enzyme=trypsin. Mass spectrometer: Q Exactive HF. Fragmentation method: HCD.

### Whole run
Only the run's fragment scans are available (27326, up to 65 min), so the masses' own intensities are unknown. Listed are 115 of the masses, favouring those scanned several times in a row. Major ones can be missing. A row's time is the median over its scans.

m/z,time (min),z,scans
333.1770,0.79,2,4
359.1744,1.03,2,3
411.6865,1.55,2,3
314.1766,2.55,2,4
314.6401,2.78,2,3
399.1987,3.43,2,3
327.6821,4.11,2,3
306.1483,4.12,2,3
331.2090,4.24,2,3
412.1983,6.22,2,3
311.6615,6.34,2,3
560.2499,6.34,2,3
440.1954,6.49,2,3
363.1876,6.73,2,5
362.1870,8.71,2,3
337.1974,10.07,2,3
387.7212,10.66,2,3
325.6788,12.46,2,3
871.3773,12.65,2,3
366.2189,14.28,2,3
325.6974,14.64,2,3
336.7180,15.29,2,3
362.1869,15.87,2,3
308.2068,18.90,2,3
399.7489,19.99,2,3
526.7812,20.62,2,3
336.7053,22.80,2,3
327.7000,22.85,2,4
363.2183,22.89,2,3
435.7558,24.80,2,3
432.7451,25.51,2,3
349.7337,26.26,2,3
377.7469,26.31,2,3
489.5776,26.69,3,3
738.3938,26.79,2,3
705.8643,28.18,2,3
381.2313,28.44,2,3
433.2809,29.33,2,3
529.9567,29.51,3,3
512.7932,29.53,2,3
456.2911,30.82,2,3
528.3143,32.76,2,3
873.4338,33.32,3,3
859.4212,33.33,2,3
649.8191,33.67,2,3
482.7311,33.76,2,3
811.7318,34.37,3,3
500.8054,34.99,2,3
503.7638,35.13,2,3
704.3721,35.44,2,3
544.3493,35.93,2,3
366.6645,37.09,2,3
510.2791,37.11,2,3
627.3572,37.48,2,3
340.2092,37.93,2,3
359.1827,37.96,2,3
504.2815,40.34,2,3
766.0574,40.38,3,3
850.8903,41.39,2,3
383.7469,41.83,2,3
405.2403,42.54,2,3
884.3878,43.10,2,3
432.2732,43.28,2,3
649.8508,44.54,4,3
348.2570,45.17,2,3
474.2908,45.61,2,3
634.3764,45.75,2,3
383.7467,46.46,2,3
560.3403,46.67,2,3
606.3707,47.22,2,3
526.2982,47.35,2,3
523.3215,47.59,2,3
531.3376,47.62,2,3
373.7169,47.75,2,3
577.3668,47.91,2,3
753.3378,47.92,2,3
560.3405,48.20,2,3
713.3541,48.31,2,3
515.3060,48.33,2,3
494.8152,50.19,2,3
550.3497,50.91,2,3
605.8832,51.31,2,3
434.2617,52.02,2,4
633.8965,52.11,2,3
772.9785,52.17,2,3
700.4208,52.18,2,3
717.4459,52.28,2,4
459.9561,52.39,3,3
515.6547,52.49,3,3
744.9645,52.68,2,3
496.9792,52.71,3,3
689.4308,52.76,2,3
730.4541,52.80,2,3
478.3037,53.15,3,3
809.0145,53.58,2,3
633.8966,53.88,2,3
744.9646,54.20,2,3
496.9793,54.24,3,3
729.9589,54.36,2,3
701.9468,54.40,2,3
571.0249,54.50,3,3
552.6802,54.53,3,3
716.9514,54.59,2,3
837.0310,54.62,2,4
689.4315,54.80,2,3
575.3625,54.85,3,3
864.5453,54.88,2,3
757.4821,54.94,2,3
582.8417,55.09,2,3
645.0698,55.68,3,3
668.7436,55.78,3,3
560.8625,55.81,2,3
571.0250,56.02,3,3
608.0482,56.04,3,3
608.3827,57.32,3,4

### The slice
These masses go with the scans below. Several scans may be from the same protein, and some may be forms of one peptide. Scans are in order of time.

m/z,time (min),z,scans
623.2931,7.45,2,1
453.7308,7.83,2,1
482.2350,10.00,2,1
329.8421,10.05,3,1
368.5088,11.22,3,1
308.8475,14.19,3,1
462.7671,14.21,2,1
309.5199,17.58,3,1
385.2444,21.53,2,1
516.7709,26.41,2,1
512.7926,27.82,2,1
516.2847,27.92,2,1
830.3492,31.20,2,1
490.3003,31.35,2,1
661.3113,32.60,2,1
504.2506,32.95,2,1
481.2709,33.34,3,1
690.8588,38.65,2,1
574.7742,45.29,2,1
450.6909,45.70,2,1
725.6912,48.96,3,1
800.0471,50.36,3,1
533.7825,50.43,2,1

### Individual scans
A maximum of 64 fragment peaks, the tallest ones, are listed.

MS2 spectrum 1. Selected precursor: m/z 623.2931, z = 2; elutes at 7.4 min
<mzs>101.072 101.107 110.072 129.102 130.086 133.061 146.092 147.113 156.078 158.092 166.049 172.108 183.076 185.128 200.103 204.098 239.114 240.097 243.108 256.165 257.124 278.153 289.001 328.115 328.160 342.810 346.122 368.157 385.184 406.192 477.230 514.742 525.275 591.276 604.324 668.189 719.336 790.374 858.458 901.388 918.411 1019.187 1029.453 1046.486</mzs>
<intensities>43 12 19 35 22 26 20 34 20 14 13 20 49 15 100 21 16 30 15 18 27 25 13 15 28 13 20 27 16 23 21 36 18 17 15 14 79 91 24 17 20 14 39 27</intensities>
Likeliest peptide: AQQQAGANAGSDK
Certainty: confident
Next best: n/a
Peak annotations: 101.07: Q immonium, 101.11: K immonium, 129.10: y1-H2O, 130.09: y1-NH3, 147.11: y1, 172.11: a2, 183.08: b2-NH3, 200.10: b2, 243.11: int(GAN), 257.12: int(QQ), 328.16: b3, 385.18: int(QQQ), 406.19: y4, 477.23: y5, 514.74: y11-H2O++, 591.28: y6, 719.34: y8, 790.37: y9, 901.39: y10-NH3, 918.41: y10, 1029.45: y11-NH3, 1046.49: y11

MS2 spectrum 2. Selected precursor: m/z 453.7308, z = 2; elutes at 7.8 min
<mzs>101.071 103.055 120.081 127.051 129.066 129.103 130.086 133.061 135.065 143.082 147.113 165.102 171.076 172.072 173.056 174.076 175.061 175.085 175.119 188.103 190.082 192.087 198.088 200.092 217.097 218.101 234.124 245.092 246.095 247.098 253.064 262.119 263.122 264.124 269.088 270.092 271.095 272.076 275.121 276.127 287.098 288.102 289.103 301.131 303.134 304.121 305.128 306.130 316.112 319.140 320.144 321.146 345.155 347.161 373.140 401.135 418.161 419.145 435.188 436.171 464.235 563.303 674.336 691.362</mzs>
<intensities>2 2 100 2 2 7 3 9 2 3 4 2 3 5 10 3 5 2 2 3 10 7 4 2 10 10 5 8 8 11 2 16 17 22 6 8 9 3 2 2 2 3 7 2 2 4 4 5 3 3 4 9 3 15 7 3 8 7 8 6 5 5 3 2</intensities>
Likeliest peptide: NTQVSTEK
Certainty: probable
Next best: n/a
Peak annotations: 101.07: Q immonium, 129.10: y1-H2O, 130.09: y1-NH3, 147.11: y1, 188.10: a2, 198.09: b2-H2O, 464.24: y4, 563.30: y5, 674.34: y6-NH3, 691.36: y6

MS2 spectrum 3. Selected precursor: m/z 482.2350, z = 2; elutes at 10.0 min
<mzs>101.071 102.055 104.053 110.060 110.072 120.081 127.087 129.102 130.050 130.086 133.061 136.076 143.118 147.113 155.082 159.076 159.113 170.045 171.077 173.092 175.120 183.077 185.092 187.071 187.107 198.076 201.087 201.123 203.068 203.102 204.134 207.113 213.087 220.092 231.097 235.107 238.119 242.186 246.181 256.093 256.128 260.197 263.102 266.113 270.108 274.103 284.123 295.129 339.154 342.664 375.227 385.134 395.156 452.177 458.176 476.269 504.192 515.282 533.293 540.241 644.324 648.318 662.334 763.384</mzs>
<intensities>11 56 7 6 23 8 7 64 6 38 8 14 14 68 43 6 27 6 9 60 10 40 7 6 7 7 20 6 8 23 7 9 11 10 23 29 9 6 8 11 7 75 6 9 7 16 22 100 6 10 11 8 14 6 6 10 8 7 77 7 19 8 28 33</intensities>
Likeliest peptide: EATEGTDLK
Certainty: confident
Next best: n/a
Peak annotations: 102.06: a1, 129.10: y1-H2O, 130.09: y1-NH3, 147.11: y1, 159.08: int(GT), 173.09: a2, 183.08: b2-H2O, 187.07: int(EG), 201.09: b2, 203.10: int(TE-CO), 213.09: int(TE-H2O), 231.10: int(TE), 242.19: y2-H2O, 256.09: int(GTD-H2O), 260.20: y2, 274.10: int(GTD), 284.12: b3-H2O, 375.23: y3, 476.27: y4, 515.28: y5-H2O, 533.29: y5, 644.32: y6-H2O, 662.33: y6, 763.38: y7

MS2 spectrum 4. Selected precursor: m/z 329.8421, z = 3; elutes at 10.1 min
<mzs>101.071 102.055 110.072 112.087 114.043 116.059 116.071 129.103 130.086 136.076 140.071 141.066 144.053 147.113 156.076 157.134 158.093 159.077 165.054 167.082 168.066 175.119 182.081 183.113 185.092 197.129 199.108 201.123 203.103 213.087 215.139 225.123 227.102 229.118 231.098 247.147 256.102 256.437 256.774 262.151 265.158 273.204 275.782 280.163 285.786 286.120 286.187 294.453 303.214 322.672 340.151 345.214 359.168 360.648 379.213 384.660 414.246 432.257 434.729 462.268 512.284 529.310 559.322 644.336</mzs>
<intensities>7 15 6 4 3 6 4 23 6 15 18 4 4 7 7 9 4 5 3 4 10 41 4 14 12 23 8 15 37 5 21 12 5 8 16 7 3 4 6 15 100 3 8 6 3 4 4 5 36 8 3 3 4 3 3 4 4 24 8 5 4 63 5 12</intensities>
Likeliest peptide: TELDPEKR
Certainty: confident
Next best: n/a
Peak annotations: 102.06: E immonium, 112.09: R-NH3 immonium, 158.09: y1-NH3, 175.12: y1, 199.11: int(PE-CO), 201.12: int(LD-CO), 203.10: a2, 213.09: b2-H2O, 227.10: int(PE), 229.12: int(LD), 231.10: b2, 265.16: y4++, 286.19: y2-NH3, 303.21: y2, 322.67: y5++, 379.21: y6++, 414.25: y3-H2O, 432.26: y3, 434.73: y7-H2O++, 512.28: y4-NH3, 529.31: y4, 644.34: y5

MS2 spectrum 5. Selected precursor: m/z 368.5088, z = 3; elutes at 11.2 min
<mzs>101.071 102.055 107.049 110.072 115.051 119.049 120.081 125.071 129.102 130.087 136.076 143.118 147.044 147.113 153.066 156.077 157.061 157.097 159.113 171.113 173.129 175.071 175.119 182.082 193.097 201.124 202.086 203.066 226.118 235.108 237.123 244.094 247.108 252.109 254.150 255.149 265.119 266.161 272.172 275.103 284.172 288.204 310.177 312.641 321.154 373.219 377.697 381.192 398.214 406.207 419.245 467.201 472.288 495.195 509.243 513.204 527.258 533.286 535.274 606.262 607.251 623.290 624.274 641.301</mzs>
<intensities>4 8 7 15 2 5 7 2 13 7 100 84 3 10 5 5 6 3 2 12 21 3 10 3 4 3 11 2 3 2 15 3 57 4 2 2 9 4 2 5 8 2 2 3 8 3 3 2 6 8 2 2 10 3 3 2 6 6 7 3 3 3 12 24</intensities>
Likeliest peptide: EYGINENHK
Certainty: confident
Next best: n/a
Peak annotations: 102.06: a1, 110.07: H immonium, 129.10: y1-H2O, 130.09: y1-NH3, 136.08: Y immonium, 143.12: int(GI-CO), 147.11: y1, 171.11: int(GI), 244.09: int(NE), 252.11: int(NH), 265.12: a2, 266.16: y2-H2O, 275.10: b2-H2O, 284.17: y2, 312.64: y5-NH3++, 321.15: y5++, 377.70: y6++, 381.19: y3-NH3, 398.21: y3, 406.21: y7++, 495.20: int(NENH), 509.24: y4-H2O, 527.26: y4, 623.29: y5-H2O, 624.27: y5-NH3, 641.30: y5

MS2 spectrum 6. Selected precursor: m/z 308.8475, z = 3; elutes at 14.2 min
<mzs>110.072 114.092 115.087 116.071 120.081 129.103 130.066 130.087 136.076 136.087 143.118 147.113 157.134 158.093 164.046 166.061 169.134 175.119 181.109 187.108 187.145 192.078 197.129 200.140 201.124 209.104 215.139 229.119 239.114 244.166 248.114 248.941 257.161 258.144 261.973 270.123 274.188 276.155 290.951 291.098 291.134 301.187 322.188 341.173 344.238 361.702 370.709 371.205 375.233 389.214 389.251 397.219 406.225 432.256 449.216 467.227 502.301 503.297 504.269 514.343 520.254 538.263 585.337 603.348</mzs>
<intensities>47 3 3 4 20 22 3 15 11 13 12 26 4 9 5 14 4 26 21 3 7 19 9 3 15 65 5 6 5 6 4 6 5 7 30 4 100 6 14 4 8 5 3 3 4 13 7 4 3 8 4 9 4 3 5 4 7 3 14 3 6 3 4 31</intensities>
Likeliest peptide: IAHTLDVR
Certainty: confident
Next best: n/a
Peak annotations: 110.07: H immonium, 157.13: a2, 158.09: y1-NH3, 175.12: y1, 257.16: y2-NH3, 274.19: y2, 322.19: b3, 361.70: y6-H2O++, 370.71: y6++, 371.21: y3-H2O, 389.21: y3, 397.22: y7-H2O++, 406.23: y7++, 467.23: int(HTLD), 502.30: y4, 585.34: y5-H2O, 603.35: y5

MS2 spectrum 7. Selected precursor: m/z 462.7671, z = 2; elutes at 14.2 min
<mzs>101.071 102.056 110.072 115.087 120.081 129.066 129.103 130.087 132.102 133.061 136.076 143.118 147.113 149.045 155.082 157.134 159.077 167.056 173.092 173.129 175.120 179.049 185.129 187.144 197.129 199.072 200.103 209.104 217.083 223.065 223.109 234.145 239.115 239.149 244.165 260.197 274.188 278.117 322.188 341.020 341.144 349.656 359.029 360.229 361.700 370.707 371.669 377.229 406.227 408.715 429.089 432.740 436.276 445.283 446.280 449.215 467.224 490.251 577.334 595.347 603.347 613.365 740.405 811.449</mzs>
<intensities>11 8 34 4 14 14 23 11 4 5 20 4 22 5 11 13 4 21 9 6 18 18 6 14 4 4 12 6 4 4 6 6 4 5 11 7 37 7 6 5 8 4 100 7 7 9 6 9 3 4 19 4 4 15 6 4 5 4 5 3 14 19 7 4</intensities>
Same neutral mass as scan 6, in a different charge state and at about the same time. Shared peaks include scan 6's b3, y1, y2, y5, y6++ and y7++.
Likeliest peptide: IAHTLDVR
Certainty: probable
Next best: n/a
Peak annotations: 110.07: H immonium, 157.13: a2, 175.12: y1, 185.13: b2, 274.19: y2, 322.19: b3, 361.70: y6-H2O++, 370.71: y6++, 406.23: y7++, 467.22: int(HTLD), 603.35: y5, 740.41: y6, 811.45: y7

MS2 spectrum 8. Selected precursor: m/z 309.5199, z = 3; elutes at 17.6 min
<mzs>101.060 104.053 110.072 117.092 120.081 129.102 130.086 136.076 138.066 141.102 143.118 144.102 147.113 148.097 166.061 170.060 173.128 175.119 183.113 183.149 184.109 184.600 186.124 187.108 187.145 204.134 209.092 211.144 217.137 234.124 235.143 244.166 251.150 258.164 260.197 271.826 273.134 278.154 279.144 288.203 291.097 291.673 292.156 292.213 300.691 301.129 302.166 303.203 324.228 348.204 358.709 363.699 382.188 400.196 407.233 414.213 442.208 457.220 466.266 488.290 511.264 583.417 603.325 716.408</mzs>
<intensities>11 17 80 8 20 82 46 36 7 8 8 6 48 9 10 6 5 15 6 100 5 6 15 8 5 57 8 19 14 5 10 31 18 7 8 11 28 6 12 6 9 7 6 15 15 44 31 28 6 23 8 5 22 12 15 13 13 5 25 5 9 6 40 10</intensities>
Likeliest peptide: IPIHYVGK
Certainty: confident
Next best: n/a
Peak annotations: 110.07: H immonium, 129.10: y1-H2O, 130.09: y1-NH3, 136.08: Y immonium, 147.11: y1, 183.15: a2, 186.12: y2-H2O, 187.11: y2-NH3, 204.13: y2, 211.14: b2, 251.15: int(IH), 271.83: y7+++, 273.13: int(HY-CO), 301.13: int(HY), 302.17: y5++, 303.20: y3, 324.23: b3, 348.20: int(PIH), 358.71: y6++, 400.20: int(HYV), 407.23: y7++, 414.21: int(IHY), 457.22: int(HYVG), 466.27: y4, 511.26: int(PIHY), 603.33: y5, 716.41: y6

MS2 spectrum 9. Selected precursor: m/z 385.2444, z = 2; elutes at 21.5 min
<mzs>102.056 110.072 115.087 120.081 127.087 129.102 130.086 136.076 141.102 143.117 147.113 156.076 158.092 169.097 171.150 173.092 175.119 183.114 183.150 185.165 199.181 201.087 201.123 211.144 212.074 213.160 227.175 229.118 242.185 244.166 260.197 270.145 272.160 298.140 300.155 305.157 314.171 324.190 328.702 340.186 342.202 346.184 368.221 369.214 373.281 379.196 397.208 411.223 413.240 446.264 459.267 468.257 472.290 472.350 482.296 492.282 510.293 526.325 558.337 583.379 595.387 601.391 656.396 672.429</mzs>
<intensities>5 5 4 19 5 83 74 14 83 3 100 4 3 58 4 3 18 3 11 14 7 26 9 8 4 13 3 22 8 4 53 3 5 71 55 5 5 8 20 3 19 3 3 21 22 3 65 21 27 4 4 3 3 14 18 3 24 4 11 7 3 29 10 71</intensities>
Likeliest peptide: PAEVLLK
Certainty: confident
Next best: n/a
Peak annotations: 102.06: E immonium, 129.10: y1-H2O, 130.09: y1-NH3, 141.10: a2, 147.11: y1, 169.10: b2, 173.09: int(AE-CO), 185.17: int(VL-CO), 199.18: int(LL-CO), 201.09: int(AE), 201.12: int(EV-CO), 213.16: int(VL), 227.18: int(LL), 229.12: int(EV), 242.19: y2-H2O, 260.20: y2, 270.15: a3, 298.14: b3, 300.16: int(AEV), 324.19: int(EVL-H2O), 342.20: int(EVL), 369.21: a4, 373.28: y3, 379.20: b4-H2O, 397.21: b4, 413.24: int(AEVL), 472.35: y4, 482.30: a5, 492.28: b5-H2O, 510.29: b5, 583.38: y5-H2O, 601.39: y5, 672.43: y6

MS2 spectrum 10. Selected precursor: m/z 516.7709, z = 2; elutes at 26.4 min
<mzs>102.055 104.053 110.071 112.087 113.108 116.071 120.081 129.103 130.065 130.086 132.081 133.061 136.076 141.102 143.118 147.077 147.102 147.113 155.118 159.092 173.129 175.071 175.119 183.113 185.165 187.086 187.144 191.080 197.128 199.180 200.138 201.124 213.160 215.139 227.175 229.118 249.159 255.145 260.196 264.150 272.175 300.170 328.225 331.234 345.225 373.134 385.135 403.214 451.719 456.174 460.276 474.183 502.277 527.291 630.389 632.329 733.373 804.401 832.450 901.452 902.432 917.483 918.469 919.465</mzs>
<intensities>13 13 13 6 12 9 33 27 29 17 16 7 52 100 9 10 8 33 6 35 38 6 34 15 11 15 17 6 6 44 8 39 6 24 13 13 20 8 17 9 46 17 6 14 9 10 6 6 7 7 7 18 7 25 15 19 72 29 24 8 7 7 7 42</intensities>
Likeliest peptide: IWTGDEAIK
Certainty: confident
Next best: n/a
Peak annotations: 102.06: E immonium, 129.10: y1-H2O, 130.09: y1-NH3, 147.11: y1, 159.09: W immonium, 260.20: y2, 272.18: a2, 300.17: b2, 331.23: y3, 373.13: int(GDEA), 451.72: y8-NH3++, 460.28: y4, 632.33: y6, 733.37: y7, 902.43: y8-NH3

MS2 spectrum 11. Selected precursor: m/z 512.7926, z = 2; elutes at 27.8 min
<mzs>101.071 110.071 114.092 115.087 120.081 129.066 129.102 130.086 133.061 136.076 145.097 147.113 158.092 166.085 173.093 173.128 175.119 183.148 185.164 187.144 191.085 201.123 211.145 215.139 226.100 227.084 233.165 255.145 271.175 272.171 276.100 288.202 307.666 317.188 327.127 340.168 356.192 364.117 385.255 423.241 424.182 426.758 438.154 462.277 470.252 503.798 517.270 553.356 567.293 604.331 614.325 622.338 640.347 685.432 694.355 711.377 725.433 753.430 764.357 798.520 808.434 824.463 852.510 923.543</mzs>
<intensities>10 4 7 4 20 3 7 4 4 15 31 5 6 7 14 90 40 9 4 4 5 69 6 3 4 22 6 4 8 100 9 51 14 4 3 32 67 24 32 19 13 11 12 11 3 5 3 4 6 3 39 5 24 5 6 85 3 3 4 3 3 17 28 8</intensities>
Likeliest peptide: SILPPNDIR
Certainty: confident
Next best: n/a
Peak annotations: 158.09: y1-NH3, 173.13: a2, 175.12: y1, 183.15: int(LP-CO), 201.12: b2, 211.15: int(LP), 271.18: y2-NH3, 288.20: y2, 307.67: y5++, 327.13: int(PND), 356.19: y6++, 424.18: int(PPND), 517.27: y4, 614.33: y5, 694.36: y6-NH3, 711.38: y6, 824.46: y7

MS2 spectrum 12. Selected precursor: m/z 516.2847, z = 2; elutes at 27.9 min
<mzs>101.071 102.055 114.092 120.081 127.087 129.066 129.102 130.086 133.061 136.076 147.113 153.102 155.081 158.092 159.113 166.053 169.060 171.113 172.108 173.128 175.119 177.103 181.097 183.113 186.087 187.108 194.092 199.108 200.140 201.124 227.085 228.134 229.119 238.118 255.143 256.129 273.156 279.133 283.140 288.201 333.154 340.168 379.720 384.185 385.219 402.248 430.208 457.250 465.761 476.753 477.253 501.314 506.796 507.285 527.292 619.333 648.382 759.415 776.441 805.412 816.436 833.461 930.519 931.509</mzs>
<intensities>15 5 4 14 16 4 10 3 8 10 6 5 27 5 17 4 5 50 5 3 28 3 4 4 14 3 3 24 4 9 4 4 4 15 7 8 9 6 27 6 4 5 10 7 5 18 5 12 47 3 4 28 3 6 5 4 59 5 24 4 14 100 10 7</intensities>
Likeliest peptide: TPGQFVNIR
Certainty: confident
Next best: n/a
Peak annotations: 101.07: Q immonium, 120.08: F immonium, 127.09: int(PG-CO), 155.08: int(PG), 158.09: y1-NH3, 171.11: a2, 175.12: y1, 181.10: b2-H2O, 186.09: int(GQ), 199.11: b2, 228.13: a3, 238.12: b3-H2O, 256.13: b3, 283.14: int(PGQ), 288.20: y2, 333.15: int(GQF), 384.19: b4, 385.22: y3-NH3, 402.25: y3, 430.21: int(PGQF), 457.25: y8-NH3++, 465.76: y8++, 501.31: y4, 507.29: precursor-H2O++, 648.38: y5, 759.42: y6-NH3, 776.44: y6, 816.44: y7-NH3, 833.46: y7, 930.52: y8

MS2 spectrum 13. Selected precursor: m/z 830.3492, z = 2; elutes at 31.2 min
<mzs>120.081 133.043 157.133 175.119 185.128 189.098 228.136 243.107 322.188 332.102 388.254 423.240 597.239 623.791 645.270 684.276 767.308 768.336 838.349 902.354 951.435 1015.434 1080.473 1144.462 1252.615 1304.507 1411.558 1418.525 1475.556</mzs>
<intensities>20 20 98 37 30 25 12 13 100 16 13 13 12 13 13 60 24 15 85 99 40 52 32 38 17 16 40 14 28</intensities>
Likeliest peptide: ALGGGC[+57.0215]ELAM[+15.9949]SC[+57.0215]DFR
Certainty: confident
Next best: n/a
Peak annotations: 120.08: F immonium, 133.04: C(cam) immonium, 157.13: a2, 175.12: y1, 185.13: b2, 228.14: int(LGG), 322.19: y2, 332.10: int(GGGC[+57.0215]), 597.24: y4, 645.27: b7, 684.28: y5, 767.31: y6-CH4SO, 838.35: y7-CH4SO, 902.35: y7, 951.44: y8-CH4SO, 1015.43: y8, 1080.47: y9-CH4SO, 1144.46: y9, 1304.51: y10, 1418.53: y12, 1475.56: y13

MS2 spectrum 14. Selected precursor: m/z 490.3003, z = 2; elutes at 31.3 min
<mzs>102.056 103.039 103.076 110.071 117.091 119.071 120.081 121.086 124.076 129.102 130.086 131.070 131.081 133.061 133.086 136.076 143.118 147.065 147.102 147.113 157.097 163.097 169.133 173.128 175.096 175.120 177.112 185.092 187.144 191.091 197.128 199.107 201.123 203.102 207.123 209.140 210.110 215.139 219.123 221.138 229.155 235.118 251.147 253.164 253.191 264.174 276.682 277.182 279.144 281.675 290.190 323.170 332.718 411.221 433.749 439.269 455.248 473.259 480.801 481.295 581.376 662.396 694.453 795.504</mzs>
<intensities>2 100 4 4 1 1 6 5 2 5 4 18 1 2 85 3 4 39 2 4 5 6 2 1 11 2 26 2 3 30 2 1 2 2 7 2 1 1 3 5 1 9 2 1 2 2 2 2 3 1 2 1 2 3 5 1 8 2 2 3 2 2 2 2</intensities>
Likeliest peptide: SPTILIAHK
Certainty: possible
Next best: n/a
Peak annotations: 110.07: H immonium, 129.10: y1-H2O, 130.09: y1-NH3, 147.11: y1, 157.10: a2, 185.09: b2, 481.30: precursor-H2O++, 581.38: y5, 694.45: y6, 795.50: y7

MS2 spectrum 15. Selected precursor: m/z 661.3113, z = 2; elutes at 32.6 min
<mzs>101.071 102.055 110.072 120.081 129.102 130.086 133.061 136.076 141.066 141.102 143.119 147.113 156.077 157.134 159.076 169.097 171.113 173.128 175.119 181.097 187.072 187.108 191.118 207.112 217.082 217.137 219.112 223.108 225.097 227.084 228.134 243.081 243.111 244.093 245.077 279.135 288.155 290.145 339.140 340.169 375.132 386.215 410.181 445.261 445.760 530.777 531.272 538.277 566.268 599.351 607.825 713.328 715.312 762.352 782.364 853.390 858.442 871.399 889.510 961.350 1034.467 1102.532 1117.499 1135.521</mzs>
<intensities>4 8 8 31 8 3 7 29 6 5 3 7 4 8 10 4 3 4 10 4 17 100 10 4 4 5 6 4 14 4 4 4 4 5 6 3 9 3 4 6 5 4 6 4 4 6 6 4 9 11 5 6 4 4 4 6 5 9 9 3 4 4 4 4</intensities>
Likeliest peptide: SHNAGVFSAYTPA
Certainty: confident
Next best: n/a
Peak annotations: 110.07: H immonium, 120.08: F immonium, 136.08: Y immonium, 141.07: int(SA-H2O), 159.08: int(SA), 169.10: y2-H2O, 187.11: y2, 225.10: b2, 228.13: int(AGV), 243.11: int(NAG), 288.16: y3, 339.14: b3, 410.18: b4, 566.27: b6, 713.33: b7, 782.36: b8-H2O, 853.39: b9-H2O, 871.40: b9, 1034.47: b10, 1117.50: b11-H2O, 1135.52: b11

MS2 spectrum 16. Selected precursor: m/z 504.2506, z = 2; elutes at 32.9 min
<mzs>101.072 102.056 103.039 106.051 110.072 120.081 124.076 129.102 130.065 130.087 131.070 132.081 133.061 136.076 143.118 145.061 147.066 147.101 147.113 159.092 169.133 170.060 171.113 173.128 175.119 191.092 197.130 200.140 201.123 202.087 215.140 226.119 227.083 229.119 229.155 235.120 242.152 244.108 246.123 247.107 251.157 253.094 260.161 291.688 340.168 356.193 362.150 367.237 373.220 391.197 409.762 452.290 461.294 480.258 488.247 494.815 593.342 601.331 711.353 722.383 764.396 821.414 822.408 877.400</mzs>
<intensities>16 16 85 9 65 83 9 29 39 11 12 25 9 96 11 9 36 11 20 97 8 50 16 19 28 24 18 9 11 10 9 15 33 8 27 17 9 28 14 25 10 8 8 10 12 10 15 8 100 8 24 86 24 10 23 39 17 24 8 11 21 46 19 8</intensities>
Likeliest peptide: WGYIDPTR
Certainty: confident
Next best: n/a
Peak annotations: 136.08: Y immonium, 159.09: W immonium, 175.12: y1, 244.11: b2, 356.19: y3-NH3, 373.22: y3, 488.25: y4, 601.33: y5, 764.40: y6, 821.41: y7

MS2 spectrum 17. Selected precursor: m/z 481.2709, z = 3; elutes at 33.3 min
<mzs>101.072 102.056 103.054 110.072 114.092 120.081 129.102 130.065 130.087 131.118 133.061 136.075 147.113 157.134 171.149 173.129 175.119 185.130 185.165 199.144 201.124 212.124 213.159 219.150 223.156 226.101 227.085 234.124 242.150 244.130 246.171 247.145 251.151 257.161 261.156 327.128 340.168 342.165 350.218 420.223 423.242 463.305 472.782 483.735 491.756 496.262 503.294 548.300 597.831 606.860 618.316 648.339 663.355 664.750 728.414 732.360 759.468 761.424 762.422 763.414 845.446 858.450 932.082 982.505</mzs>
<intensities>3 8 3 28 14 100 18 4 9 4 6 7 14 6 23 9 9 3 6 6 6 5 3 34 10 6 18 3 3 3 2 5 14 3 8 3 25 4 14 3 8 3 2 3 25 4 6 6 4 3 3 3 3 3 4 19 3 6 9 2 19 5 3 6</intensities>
Likeliest peptide: FVVLHINDTQVR isolated at M+1
Certainty: confident
Next best: n/a
Peak annotations: 101.07: Q immonium, 110.07: H immonium, 120.08: F immonium, 171.15: int(VV-CO), 175.12: y1, 185.17: int(VL-CO), 199.14: int(VV), 213.16: int(VL), 219.15: a2, 223.16: int(LH-CO), 247.15: b2, 251.15: int(LH), 257.16: y2-NH3, 350.22: int(VLH), 463.31: int(VLHI), 491.76: y8++, 503.29: y4, 548.30: y9++, 597.83: y10++, 618.32: y5, 732.36: y6, 845.45: y7, 982.51: y8

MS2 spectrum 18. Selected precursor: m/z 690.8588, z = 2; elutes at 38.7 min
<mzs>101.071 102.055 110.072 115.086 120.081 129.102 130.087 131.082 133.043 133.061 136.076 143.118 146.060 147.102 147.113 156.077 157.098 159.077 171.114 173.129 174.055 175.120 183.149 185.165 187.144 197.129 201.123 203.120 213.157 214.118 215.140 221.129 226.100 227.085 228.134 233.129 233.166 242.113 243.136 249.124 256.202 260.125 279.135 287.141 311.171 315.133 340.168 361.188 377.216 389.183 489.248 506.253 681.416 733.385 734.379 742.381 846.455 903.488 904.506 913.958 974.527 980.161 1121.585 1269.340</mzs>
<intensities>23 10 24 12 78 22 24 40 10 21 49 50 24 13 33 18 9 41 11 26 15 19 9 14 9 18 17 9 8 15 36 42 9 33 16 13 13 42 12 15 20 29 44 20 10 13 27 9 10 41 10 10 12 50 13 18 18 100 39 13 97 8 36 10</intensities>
Likeliest peptide: SATFAGINLETTR
Certainty: confident
Next best: n/a
Peak annotations: 102.06: E immonium, 120.08: F immonium, 131.08: a2, 159.08: b2, 175.12: y1, 242.11: b3-H2O, 260.13: b3, 377.22: y3, 389.18: b4-H2O, 506.25: y4, 733.39: y6, 846.46: y7, 903.49: y8, 974.53: y9, 1121.59: y10

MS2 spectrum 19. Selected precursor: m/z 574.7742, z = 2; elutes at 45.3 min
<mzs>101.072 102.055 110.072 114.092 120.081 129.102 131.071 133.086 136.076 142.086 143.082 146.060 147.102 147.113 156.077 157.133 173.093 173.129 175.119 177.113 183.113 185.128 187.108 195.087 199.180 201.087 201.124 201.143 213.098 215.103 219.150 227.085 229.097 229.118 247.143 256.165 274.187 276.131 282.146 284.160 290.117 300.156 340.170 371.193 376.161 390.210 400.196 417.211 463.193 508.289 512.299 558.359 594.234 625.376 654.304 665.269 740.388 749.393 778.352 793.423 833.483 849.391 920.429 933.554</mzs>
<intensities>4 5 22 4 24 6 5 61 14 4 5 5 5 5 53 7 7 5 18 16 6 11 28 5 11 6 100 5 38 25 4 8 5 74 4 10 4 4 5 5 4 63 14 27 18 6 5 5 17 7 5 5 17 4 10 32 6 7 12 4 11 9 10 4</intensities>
Likeliest peptide: DLAAIAMSYGH
Certainty: confident
Next best: n/a
Peak annotations: 110.07: H immonium, 136.08: Y immonium, 143.08: int(AA), 156.08: y1, 157.13: int(LA-CO), 185.13: int(LA), 195.09: y2-H2O, 201.12: a2, 213.10: y2, 229.12: b2, 256.17: int(LAA), 282.15: b3-H2O, 290.12: int(AMS), 300.16: b3, 371.19: b4, 376.16: y3, 463.19: y4, 594.23: y5, 665.27: y6, 778.35: y7, 849.39: y8, 920.43: y9

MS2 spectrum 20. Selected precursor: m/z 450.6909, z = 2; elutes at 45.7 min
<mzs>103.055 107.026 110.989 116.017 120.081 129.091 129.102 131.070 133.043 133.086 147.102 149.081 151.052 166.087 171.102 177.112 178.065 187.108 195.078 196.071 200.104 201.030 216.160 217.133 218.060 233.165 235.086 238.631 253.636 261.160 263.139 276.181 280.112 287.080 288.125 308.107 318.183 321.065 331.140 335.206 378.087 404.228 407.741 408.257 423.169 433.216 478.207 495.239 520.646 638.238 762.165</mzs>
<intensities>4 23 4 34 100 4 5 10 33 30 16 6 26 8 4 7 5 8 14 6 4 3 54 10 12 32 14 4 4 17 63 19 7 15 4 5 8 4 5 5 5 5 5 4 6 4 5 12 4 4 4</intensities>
Likeliest peptide: FLGC[+57.0215]C[+57.0215]PF
Certainty: probable
Next best: n/a
Peak annotations: 120.08: F immonium, 133.04: C(cam) immonium, 166.09: y1, 233.17: a2, 261.16: b2, 263.14: y2, 318.18: b3, 378.09: int(GC[+57.0215]C[+57.0215]), 423.17: y3, 478.21: b4, 638.24: b5

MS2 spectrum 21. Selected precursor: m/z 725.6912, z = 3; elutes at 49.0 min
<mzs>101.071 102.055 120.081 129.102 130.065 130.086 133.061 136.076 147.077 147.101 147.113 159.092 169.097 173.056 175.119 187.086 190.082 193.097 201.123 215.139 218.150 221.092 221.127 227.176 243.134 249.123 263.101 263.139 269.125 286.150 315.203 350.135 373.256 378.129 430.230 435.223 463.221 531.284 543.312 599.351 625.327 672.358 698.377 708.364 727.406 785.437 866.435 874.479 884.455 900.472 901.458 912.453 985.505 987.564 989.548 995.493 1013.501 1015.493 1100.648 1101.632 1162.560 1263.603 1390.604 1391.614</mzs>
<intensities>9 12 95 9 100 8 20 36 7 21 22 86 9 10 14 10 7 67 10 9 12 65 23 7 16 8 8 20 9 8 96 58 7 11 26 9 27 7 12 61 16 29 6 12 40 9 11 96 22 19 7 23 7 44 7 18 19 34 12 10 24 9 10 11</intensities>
Likeliest peptide: ERPIETWTFDDIEIDPAK
Certainty: confident
Next best: n/a
Peak annotations: 102.06: a1, 120.08: F immonium, 129.10: y1-H2O, 130.09: y1-NH3, 147.11: y1, 159.09: W immonium, 201.12: y2-NH3, 218.15: y2, 269.13: b2-NH3, 286.15: b2, 315.20: y3, 378.13: int(FDD), 430.23: y4, 543.31: y5, 625.33: b5, 672.36: y6, 708.36: b6-H2O, 785.44: y7, 884.46: a7, 900.47: y8, 912.45: b7, 985.51: a8, 995.49: b8-H2O, 1013.50: b8, 1015.49: y9, 1162.56: y10, 1263.60: y11, 1390.60: b11, 1391.61: b11 isotope

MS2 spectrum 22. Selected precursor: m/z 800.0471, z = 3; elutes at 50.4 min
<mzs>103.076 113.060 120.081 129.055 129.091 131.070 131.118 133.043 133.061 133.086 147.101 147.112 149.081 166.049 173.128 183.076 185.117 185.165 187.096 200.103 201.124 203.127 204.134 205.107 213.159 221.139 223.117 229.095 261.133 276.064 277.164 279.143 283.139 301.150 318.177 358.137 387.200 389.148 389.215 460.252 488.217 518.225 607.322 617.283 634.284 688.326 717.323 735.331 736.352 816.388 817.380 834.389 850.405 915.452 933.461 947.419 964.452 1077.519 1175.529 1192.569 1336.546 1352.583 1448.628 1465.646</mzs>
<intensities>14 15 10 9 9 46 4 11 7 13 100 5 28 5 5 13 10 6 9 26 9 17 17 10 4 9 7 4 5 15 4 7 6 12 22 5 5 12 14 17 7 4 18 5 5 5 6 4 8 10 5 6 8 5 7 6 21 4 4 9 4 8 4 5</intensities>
Likeliest peptide: AQTEGFTVVLC[+57.0215]DINNEFAANGK
Certainty: confident
Next best: n/a
Peak annotations: 120.08: F immonium, 133.04: C(cam) immonium, 147.11: y1, 173.13: int(TV-CO), 183.08: b2-NH3, 185.17: int(VL-CO), 200.10: b2, 201.12: int(TV), 204.13: y2, 213.16: int(VL), 229.10: int(NN), 276.06: int(C[+57.0215]D), 283.14: b3-H2O, 301.15: b3, 318.18: y3, 358.14: int(NNE), 389.15: int(LC[+57.0215]D), 389.22: y4, 460.25: y5, 488.22: int(VLC[+57.0215]D), 607.32: y6, 634.28: b6, 717.32: b7-H2O, 735.33: b7, 736.35: y7, 816.39: b8-H2O, 817.38: b8-NH3, 834.39: b8, 850.41: y8, 915.45: b9-H2O, 933.46: b9, 947.42: y9-NH3, 964.45: y9, 1077.52: y10, 1175.53: y11-NH3, 1192.57: y11, 1352.58: y12, 1448.63: y13-NH3, 1465.65: y13

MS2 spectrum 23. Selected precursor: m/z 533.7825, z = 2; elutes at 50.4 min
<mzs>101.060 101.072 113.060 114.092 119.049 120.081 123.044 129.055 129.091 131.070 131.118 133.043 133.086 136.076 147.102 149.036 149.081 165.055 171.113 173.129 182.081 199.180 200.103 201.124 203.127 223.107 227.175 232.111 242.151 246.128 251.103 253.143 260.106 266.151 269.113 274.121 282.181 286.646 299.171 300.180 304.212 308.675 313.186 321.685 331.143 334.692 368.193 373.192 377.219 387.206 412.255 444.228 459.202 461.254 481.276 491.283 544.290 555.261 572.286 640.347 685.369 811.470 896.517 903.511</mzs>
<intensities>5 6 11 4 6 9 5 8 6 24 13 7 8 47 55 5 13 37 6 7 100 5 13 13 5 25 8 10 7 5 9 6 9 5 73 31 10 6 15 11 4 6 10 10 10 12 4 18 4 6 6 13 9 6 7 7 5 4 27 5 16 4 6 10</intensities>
Likeliest peptide: LC[+57.0215]VAQILSY
Certainty: confident
Next best: n/a
Peak annotations: 101.07: Q immonium, 133.04: C(cam) immonium, 136.08: Y immonium, 182.08: y1, 246.13: a2, 251.10: y2-H2O, 269.11: y2, 274.12: b2, 299.17: int(VAQ), 313.19: int(AQI), 331.14: int(C[+57.0215]VA), 373.19: b3, 412.26: int(VAQI), 444.23: b4, 459.20: int(C[+57.0215]VAQ), 544.29: a5, 555.26: b5-NH3, 572.29: b5, 685.37: b6

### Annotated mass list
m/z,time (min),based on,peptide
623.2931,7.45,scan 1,AQQQAGANAGSDK
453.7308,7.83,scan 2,NTQVSTEK
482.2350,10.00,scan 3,EATEGTDLK
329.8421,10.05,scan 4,TELDPEKR
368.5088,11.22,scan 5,EYGINENHK
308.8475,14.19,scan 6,IAHTLDVR
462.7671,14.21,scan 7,IAHTLDVR
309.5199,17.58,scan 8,IPIHYVGK
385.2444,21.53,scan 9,PAEVLLK
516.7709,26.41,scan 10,IWTGDEAIK
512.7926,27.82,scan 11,SILPPNDIR
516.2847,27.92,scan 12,TPGQFVNIR
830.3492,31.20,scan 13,ALGGGC[+57.0215]ELAM[+15.9949]SC[+57.0215]DFR
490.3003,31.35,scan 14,SPTILIAHK (only a guess)
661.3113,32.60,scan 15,SHNAGVFSAYTPA
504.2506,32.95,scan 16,WGYIDPTR
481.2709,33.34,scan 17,FVVLHINDTQVR isolated at M+1
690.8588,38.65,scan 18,SATFAGINLETTR
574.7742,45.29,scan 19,DLAAIAMSYGH
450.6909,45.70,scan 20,FLGC[+57.0215]C[+57.0215]PF
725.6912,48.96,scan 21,ERPIETWTFDDIEIDPAK
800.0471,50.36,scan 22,AQTEGFTVVLC[+57.0215]DINNEFAANGK
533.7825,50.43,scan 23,LC[+57.0215]VAQILSY